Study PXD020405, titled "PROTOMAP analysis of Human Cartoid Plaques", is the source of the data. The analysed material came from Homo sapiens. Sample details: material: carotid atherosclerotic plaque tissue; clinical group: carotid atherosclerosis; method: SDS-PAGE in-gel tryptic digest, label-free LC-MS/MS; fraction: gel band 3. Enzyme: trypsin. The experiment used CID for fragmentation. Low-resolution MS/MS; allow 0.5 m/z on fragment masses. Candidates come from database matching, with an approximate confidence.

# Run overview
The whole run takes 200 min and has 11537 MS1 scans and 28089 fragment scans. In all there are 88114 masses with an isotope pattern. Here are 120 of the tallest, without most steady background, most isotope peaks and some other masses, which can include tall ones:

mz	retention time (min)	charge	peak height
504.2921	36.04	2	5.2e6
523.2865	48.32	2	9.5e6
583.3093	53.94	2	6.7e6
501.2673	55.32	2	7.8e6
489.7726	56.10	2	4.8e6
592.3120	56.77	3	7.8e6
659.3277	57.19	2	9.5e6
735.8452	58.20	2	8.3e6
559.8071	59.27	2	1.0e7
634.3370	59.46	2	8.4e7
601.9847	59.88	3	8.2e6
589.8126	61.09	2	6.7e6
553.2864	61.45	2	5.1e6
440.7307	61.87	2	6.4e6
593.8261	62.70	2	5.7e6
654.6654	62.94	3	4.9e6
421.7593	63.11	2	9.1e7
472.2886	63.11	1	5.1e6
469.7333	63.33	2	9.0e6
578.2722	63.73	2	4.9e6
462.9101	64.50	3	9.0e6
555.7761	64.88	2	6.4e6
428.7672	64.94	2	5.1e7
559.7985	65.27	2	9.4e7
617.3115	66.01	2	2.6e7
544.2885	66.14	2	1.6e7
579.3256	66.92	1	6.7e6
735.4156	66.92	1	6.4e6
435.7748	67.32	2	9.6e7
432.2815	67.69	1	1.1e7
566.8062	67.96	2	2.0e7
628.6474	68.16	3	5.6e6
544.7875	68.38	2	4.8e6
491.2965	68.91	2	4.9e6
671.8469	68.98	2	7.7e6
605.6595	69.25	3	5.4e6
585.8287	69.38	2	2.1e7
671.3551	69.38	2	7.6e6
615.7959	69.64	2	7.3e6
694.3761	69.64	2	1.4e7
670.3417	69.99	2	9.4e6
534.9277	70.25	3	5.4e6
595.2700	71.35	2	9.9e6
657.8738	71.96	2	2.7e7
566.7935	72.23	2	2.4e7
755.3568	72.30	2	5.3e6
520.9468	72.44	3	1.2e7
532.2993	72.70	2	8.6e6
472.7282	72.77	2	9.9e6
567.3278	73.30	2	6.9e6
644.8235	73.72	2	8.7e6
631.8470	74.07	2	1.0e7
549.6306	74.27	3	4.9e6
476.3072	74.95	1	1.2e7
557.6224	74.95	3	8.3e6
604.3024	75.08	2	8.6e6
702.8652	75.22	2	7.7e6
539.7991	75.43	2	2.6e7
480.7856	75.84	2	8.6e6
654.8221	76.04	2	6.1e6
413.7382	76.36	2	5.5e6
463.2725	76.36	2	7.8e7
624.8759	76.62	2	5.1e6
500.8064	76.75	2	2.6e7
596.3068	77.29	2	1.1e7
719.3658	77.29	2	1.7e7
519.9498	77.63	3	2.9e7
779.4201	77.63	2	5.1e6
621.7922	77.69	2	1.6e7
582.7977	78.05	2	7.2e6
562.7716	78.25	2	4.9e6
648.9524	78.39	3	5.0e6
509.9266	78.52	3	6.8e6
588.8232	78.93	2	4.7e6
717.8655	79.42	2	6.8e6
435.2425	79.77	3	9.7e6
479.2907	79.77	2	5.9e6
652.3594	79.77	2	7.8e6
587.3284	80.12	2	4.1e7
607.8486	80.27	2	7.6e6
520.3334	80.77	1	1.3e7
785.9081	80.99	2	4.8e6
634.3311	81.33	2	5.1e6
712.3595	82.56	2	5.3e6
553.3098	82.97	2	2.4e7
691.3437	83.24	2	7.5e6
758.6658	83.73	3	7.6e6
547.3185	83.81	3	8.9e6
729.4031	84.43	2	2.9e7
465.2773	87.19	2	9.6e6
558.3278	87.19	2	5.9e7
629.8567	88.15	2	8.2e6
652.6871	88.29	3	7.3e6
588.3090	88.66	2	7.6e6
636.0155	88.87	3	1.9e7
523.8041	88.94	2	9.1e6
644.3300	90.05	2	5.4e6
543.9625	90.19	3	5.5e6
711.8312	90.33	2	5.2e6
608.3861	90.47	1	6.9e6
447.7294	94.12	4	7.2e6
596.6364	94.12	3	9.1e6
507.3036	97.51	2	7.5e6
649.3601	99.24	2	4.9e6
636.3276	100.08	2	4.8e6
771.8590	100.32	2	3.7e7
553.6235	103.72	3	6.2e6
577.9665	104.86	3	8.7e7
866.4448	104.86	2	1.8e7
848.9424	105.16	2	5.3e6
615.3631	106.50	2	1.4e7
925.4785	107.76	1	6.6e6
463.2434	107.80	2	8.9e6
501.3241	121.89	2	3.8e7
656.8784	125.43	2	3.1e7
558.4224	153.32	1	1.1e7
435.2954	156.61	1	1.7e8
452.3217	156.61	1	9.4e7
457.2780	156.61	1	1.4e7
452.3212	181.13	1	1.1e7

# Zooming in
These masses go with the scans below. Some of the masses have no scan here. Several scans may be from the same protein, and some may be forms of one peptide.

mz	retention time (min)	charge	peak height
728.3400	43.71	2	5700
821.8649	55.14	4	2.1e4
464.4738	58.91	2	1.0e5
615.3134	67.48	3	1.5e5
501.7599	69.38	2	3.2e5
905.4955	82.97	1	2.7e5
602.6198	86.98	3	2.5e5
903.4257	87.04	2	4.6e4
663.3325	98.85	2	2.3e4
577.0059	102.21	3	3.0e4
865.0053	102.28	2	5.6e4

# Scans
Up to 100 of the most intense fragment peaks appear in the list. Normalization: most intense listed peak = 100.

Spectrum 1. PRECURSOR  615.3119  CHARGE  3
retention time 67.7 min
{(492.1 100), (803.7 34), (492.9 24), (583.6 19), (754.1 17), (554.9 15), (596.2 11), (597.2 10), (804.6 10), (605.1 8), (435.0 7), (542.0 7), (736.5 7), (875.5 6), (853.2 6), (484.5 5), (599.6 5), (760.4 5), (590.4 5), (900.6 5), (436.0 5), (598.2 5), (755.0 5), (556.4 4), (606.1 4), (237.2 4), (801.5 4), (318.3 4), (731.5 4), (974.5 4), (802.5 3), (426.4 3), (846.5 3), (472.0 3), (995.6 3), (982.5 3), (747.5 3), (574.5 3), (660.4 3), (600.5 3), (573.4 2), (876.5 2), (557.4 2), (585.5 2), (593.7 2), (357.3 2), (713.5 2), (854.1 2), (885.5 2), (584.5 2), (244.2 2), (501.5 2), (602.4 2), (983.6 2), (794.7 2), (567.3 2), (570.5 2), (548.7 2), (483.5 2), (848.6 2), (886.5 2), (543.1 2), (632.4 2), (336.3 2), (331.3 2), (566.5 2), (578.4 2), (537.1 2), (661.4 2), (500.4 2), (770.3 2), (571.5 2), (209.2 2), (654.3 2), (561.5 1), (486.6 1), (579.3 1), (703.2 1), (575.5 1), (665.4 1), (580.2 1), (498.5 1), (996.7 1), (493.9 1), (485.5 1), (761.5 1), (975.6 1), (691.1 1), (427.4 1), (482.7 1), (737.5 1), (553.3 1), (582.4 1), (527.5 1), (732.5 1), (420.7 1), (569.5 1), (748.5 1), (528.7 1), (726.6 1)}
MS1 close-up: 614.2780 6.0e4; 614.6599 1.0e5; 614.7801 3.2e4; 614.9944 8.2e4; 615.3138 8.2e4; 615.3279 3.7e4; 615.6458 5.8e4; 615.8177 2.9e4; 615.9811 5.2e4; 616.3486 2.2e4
Ions assigned:
554.9,y12^2+
713.5,y7
731.5,y17^2+
736.5,b9
737.5,b9 isotope
995.6,y11
996.7,y11 isotope
Top hit: VGP(ox)P(ox)GPAGAP(ox)GPAGPLGEP(ox)GK (0.25); else VGPP(ox)GP(ox)AGAP(ox)GPAGPLGEP(ox)GK (0.05)

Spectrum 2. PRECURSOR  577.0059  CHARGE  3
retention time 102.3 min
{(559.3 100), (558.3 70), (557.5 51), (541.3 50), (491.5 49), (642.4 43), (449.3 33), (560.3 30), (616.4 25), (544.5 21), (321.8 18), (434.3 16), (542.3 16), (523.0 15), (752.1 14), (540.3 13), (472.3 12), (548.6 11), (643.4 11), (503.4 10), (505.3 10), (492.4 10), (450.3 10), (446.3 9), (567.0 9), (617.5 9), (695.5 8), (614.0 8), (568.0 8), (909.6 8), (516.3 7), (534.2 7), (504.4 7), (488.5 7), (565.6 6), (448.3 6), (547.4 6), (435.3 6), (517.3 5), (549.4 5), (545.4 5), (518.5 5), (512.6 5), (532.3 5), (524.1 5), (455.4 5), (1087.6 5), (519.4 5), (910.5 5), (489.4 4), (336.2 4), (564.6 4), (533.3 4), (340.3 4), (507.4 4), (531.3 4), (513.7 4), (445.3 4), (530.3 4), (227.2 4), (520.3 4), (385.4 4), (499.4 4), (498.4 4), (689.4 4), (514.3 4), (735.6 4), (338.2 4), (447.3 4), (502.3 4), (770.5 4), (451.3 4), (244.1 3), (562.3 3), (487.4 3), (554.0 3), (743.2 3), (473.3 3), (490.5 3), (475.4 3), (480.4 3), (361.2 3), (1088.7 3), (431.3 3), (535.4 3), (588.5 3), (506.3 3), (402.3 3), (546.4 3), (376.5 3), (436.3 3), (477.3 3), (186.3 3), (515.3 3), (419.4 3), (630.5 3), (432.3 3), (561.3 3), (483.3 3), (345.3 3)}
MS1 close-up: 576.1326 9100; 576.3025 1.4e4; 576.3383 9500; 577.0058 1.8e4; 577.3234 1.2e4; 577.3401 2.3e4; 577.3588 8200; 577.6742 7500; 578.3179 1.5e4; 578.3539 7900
Ions assigned:
227.2,b2
321.8,y6^2+
340.3,b3
345.3,y3
446.3,y4
447.3,y4 isotope
503.4,b4
544.5,b9^2+
548.6,y10-H2O^2+
557.5,y10^2+
616.4,b5
617.5,b5 isotope
642.4,y6
643.4,y6 isotope
695.5,y12^2+
752.1,y13^2+
770.5,y7
1087.6,b9
1088.7,b9 isotope
Top hit: ILLYISQQQPVTVAR (0.99)

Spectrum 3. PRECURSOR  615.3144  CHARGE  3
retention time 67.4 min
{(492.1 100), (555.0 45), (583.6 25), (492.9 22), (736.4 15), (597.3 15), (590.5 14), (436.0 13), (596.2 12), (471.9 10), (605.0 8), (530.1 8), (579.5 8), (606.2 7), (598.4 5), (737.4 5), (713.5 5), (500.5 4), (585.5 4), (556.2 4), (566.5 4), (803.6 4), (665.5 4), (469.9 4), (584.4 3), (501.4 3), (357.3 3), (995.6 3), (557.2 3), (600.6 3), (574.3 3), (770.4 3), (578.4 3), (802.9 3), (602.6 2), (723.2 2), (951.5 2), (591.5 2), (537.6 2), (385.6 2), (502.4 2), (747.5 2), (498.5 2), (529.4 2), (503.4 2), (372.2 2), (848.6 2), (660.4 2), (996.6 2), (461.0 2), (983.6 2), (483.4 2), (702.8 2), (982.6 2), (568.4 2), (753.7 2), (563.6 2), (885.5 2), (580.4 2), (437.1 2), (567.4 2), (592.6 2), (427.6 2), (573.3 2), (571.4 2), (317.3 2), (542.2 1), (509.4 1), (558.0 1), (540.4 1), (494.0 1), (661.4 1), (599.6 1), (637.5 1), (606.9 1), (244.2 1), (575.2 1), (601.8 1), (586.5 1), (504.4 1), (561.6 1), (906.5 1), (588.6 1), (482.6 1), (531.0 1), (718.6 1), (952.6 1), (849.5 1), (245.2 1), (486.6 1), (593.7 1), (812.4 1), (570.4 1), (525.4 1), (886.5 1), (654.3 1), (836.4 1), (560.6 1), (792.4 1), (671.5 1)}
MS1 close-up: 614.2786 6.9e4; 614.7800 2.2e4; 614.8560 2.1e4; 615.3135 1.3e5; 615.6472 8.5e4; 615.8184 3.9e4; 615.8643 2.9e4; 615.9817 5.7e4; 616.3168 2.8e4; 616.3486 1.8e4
Ions assigned:
469.9,y10^2+
498.5,y11^2+
555.0,y12^2+
566.5,b14^2+
590.5,y13^2+ or b7-H2O
665.5,b8
713.5,y7
736.4,b9
737.4,b9 isotope
770.4,y8
995.6,y11
996.6,y11 isotope
Top hit: VGP(ox)P(ox)GPAGAP(ox)GPAGPLGEP(ox)GK (0.35); else VGPP(ox)GP(ox)AGAP(ox)GPAGPLGEP(ox)GK (0.10)

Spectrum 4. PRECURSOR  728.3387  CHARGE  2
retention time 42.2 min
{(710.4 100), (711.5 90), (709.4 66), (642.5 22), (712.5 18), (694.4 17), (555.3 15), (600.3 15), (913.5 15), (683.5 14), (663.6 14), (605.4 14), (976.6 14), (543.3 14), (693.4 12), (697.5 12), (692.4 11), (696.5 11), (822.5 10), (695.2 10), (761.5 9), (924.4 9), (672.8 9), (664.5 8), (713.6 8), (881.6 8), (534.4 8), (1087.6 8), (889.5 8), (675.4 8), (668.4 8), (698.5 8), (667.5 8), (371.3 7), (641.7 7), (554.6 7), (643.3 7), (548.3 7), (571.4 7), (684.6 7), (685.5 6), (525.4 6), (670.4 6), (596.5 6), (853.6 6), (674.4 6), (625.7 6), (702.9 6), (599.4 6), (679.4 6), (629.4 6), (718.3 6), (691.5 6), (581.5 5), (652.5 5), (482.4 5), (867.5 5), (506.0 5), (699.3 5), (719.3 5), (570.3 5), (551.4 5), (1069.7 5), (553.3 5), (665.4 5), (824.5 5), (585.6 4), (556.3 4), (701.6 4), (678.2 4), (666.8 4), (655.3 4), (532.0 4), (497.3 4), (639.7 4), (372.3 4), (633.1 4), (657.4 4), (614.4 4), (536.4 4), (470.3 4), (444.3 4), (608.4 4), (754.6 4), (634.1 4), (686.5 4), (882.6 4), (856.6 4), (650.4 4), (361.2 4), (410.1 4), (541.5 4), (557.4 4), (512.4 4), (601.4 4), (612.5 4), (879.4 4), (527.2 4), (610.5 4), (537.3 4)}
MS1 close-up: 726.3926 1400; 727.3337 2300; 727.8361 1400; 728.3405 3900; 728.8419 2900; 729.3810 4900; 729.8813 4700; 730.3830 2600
Ions assigned:
361.2,y3
444.3,b5
525.4,b6-H2O
543.3,b6
555.3,y5-H2O
600.3,b7
601.4,b7 isotope
642.5,y13^2+
913.5,y9
Top hit: GDP(ox)GTVGP(ox)P(ox)GP(ox)VGER (0.40)

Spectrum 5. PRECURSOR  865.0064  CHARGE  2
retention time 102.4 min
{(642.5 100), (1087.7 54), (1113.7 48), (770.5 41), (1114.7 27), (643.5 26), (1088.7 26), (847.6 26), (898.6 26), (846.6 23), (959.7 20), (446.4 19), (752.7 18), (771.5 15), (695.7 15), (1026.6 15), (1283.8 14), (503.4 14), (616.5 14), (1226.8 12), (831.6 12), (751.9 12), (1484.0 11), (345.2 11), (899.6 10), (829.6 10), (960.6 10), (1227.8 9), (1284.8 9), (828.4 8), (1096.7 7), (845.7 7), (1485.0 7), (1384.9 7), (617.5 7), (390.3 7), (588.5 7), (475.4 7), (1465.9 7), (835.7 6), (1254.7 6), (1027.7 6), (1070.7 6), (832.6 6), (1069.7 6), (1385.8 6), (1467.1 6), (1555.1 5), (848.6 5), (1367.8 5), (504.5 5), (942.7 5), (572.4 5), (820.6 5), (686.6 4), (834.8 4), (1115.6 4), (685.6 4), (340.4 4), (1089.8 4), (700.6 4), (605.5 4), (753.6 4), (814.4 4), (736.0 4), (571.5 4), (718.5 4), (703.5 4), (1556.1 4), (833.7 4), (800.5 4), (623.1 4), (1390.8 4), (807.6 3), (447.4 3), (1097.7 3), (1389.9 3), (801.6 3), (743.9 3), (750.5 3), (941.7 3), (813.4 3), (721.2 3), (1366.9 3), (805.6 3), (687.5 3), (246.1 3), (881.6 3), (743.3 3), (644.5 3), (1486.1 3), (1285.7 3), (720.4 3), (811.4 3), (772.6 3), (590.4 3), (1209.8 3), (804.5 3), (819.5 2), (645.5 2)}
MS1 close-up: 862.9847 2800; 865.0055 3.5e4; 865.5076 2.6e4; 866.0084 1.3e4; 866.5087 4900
The same neutral mass as scan 2, in a different charge state and at about the same time. Shared peaks include scan 2's b5, b9, y3, y4, y6, y7, y12^2+ and y13^2+.
Ions assigned:
246.1,y2
340.4,b3
345.2,y3
446.4,y4
447.4,y4 isotope
475.4,a4
503.4,b4
504.5,b4 isotope
588.5,a5
616.5,b5
617.5,b5 isotope
642.5,y6
643.5,y6 isotope
685.6,b6-H2O
695.7,y12^2+
703.5,b6
751.9,y13^2+
770.5,y7
771.5,y7 isotope
831.6,b7
832.6,b7 isotope
881.6,y8-NH3
898.6,y8
899.6,y8 isotope
941.7,b8-H2O
942.7,b8-NH3
959.7,b8
960.6,b8 isotope
1026.6,y9
1027.7,y9 isotope
1069.7,b9-H2O
1070.7,b9-NH3
1087.7,b9
1088.7,b9 isotope
1096.7,y10-NH3
1097.7,y10-NH3 isotope
1113.7,y10
1114.7,y10 isotope
1209.8,y11-NH3
1226.8,y11
1227.8,y11 isotope
1283.8,b11
1284.8,b11 isotope
1366.9,b12-H2O
1367.8,b12-NH3
1384.9,b12
1385.8,b12 isotope
1389.9,y12
1465.9,b13-H2O
1467.1,b13-H2O isotope
1484.0,b13
1555.1,b14
1556.1,b14 isotope
Top hit: ILLYISQQQPVTVAR (0.99)

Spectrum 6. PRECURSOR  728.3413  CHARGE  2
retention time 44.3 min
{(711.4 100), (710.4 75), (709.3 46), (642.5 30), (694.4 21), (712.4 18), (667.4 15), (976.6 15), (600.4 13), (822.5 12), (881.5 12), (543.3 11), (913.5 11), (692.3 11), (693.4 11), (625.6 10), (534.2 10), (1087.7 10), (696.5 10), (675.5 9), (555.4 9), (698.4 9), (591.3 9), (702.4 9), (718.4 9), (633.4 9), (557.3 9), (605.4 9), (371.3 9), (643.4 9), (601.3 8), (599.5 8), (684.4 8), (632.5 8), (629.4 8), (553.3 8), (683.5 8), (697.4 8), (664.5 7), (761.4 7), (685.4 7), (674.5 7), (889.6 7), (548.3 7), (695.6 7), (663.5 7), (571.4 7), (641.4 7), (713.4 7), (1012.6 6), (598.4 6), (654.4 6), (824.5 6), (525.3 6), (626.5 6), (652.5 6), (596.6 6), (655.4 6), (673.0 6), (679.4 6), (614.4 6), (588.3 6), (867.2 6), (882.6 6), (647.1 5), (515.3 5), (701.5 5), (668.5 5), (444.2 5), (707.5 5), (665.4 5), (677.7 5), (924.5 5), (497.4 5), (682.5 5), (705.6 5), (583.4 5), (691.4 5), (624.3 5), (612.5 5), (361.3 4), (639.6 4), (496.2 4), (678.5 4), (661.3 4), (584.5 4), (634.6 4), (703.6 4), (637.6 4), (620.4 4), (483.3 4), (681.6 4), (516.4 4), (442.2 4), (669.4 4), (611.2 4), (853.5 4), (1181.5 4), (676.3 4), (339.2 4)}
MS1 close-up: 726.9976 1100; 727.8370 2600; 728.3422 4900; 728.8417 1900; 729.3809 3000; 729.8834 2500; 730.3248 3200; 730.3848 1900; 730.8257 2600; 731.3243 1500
Ions assigned:
361.3,y3
444.2,b5
515.3,a6
525.3,b6-H2O
543.3,b6
555.4,y5-H2O
557.3,y11^2+
600.4,b7
642.5,y13^2+
913.5,y9
1012.6,y10
Top hit: GDP(ox)GTVGP(ox)P(ox)GP(ox)VGER (0.40)

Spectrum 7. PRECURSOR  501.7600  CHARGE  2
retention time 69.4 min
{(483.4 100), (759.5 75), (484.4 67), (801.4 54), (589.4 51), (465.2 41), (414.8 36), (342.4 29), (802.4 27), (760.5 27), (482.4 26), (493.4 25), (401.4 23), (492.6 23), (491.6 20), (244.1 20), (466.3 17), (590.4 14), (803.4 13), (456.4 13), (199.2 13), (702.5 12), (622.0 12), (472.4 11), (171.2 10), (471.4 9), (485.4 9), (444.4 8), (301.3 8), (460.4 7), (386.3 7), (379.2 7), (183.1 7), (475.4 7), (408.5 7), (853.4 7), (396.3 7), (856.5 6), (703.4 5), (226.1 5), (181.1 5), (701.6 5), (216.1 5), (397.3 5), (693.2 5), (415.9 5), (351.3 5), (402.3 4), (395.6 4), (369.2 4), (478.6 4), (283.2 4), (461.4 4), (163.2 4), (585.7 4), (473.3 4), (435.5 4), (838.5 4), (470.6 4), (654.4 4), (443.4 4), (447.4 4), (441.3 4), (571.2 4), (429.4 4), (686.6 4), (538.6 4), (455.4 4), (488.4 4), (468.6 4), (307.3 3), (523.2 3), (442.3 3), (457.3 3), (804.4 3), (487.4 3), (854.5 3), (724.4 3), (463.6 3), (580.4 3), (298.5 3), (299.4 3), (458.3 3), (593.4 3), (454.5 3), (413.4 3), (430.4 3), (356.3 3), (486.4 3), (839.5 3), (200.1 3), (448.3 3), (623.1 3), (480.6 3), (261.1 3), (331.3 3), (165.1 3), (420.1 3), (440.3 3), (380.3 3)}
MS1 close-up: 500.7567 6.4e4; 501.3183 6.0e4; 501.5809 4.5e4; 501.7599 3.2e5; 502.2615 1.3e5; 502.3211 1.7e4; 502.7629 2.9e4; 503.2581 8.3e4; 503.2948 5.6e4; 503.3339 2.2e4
Ions assigned:
171.2,a2
181.1,b2-H2O
199.2,b2
307.3,y2
401.4,y6^2+
475.4,b4-H2O
491.6,parent-H2O^2+
493.4,b4
580.4,b5
801.4,y6
802.4,y6 isotope
853.4,b7
854.5,b7 isotope
Top hit: VVFM(ox)SLC(cam)K isolated at M+3 (0.50)

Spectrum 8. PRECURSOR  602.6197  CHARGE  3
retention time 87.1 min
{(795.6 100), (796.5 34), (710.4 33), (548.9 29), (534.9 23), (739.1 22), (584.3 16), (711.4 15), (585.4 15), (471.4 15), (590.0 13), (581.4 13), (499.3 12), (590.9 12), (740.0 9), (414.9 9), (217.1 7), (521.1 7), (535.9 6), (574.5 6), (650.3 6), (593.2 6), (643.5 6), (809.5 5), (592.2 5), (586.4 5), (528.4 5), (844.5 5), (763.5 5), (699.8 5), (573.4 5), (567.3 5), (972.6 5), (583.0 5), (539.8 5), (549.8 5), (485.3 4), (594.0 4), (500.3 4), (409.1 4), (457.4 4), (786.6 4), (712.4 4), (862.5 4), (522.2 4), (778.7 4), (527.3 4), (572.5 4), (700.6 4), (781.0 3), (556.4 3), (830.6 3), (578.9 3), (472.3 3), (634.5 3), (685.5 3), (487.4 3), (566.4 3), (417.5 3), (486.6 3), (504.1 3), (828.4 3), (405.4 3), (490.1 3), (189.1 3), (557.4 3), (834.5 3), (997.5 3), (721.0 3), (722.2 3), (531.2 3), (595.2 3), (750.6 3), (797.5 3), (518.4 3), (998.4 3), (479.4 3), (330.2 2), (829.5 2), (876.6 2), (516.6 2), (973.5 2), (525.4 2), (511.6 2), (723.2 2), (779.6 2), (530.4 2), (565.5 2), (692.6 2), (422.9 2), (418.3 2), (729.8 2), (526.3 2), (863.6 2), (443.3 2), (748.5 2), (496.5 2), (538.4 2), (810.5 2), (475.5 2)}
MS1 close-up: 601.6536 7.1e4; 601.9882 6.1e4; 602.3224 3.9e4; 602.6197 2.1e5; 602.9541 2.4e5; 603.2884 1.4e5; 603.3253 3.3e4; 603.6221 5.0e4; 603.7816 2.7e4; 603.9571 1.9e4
Ions assigned:
217.1,b2
330.2,b3
499.3,b8^2+
548.9,b9^2+
710.4,y6
711.4,y6 isotope
739.1,y12^2+
795.6,y13^2+
809.5,y7
810.5,y7 isotope
834.5,b7
972.6,y8
973.5,y8 isotope
997.5,b8
Top hit: SELGHYM(ox)YVDSVYVK (0.98)

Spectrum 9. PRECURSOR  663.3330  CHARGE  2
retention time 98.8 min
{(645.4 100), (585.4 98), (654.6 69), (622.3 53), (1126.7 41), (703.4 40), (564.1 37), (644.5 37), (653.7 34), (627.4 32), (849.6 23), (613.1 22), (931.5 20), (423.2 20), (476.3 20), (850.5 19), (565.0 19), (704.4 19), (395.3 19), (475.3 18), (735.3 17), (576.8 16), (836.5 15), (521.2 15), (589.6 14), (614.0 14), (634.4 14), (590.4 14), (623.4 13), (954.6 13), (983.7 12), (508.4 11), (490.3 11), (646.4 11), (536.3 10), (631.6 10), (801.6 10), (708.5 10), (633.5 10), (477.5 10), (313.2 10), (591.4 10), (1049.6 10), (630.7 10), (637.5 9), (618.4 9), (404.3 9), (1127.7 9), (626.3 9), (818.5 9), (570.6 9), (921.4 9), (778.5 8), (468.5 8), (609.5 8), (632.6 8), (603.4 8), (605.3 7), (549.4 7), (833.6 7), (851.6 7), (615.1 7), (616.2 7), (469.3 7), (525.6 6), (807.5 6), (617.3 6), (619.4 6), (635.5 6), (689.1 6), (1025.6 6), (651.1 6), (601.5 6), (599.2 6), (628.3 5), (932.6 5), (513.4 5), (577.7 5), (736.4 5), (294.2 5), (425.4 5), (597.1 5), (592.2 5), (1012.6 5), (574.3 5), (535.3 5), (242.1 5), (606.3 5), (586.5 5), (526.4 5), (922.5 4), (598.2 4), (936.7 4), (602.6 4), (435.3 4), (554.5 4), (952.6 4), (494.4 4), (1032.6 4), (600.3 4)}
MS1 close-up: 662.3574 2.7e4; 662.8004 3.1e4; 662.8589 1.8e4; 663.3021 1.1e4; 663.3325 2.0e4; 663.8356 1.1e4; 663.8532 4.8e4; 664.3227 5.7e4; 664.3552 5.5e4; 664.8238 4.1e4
Ions assigned:
294.2,y2
395.3,y3
490.3,b4
508.4,y4
585.4,y9^2+
618.4,b5
637.5,y5
654.6,parent-H2O^2+
708.5,y6
818.5,b7
836.5,y7
931.5,b8
932.6,b8 isotope
983.7,y8
1032.6,b9
Top hit: GVWM(ox)QAEITFK (0.99)

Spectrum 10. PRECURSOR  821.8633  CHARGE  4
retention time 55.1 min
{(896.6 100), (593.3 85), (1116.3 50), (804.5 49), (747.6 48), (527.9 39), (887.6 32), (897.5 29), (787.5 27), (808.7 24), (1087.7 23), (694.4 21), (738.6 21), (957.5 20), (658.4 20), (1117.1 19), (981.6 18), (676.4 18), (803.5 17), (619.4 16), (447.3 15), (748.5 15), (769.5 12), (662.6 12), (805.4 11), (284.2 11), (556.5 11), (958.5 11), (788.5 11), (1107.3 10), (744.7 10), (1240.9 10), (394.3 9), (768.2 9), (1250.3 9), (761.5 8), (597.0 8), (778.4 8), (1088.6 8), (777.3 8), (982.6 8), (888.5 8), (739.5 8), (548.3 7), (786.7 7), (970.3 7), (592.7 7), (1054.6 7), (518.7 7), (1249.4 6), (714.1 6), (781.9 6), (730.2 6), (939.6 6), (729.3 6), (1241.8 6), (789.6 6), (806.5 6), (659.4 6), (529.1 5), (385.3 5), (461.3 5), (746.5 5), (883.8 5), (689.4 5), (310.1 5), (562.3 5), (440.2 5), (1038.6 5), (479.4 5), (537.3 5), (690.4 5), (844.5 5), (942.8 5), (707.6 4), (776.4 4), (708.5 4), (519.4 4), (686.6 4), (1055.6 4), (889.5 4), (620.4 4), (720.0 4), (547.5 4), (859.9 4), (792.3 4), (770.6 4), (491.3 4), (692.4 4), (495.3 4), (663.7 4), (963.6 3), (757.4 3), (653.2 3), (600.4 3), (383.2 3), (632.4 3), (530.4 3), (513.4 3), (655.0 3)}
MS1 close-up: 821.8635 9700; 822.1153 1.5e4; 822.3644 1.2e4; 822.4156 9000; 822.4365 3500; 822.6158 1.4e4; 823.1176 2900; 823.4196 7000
Ions assigned:
394.3,y8^2+
461.3,y4
527.9,y11^2+
548.3,b7-H2O
556.5,y12^2+
562.3,y5
619.4,y6
620.4,y6 isotope
662.6,y14^2+
747.6,y16^2+
769.5,y8-H2O
770.6,y8-H2O isotope
787.5,y8
788.5,y8 isotope
844.5,y9
887.6,b20-H2O^2+
896.6,b20^2+
957.5,y10
958.5,y10 isotope
981.6,b22^2+ or y21-H2O^2+
1054.6,y11
1055.6,y11 isotope
1087.7,b24^2+ or y23-H2O^2+
1116.3,b25^2+
Top hit: GPAGP(ox)P(ox)GGP(ox)GDKGDPGEDGQP(ox)GPDGPP(ox)GPAGTTGQR (0.20); else GP(ox)AGPP(ox)GGP(ox)GDKGDPGEDGQP(ox)GPDGPP(ox)GPAGTTGQR (0.20); else GPAGP(ox)P(ox)GGPGDKGDP(ox)GEDGQP(ox)GPDGPP(ox)GPAGTTGQR (0.15); else GP(ox)AGPP(ox)GGPGDKGDP(ox)GEDGQP(ox)GPDGPP(ox)GPAGTTGQR (0.15)

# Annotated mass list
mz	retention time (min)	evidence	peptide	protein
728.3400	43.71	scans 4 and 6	GDP(ox)GTVGP(ox)P(ox)GP(ox)VGER (only a guess)	COL5A2, if the peptide is right
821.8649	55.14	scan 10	GPAGP(ox)P(ox)GGP(ox)GDKGDPGEDGQP(ox)GPDGPP(ox)GPAGTTGQR (only a guess)	COL5A2, if the peptide is right
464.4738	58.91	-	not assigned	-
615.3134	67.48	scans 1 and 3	VGP(ox)P(ox)GPAGAP(ox)GPAGPLGEP(ox)GK (only a guess)	COL5A2, if the peptide is right
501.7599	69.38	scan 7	VVFM(ox)SLC(cam)K isolated at M+3 (uncertain)	MAMDC2, if the peptide is right
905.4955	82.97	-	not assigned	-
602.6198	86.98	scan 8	SELGHYM(ox)YVDSVYVK	MAMDC2
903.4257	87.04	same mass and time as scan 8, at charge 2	SELGHYM(ox)YVDSVYVK	MAMDC2
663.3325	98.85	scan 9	GVWM(ox)QAEITFK	MAMDC2
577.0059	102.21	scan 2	ILLYISQQQPVTVAR	FKBP15
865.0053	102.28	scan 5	ILLYISQQQPVTVAR	FKBP15

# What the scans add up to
- Scans 8 and 9: 2 peptides of MAM domain-containing protein 2 (MAMDC2, Q7Z304). These scans cover residues 212-226 and 452-462 of its 686 residues. Scan 7 may belong here too.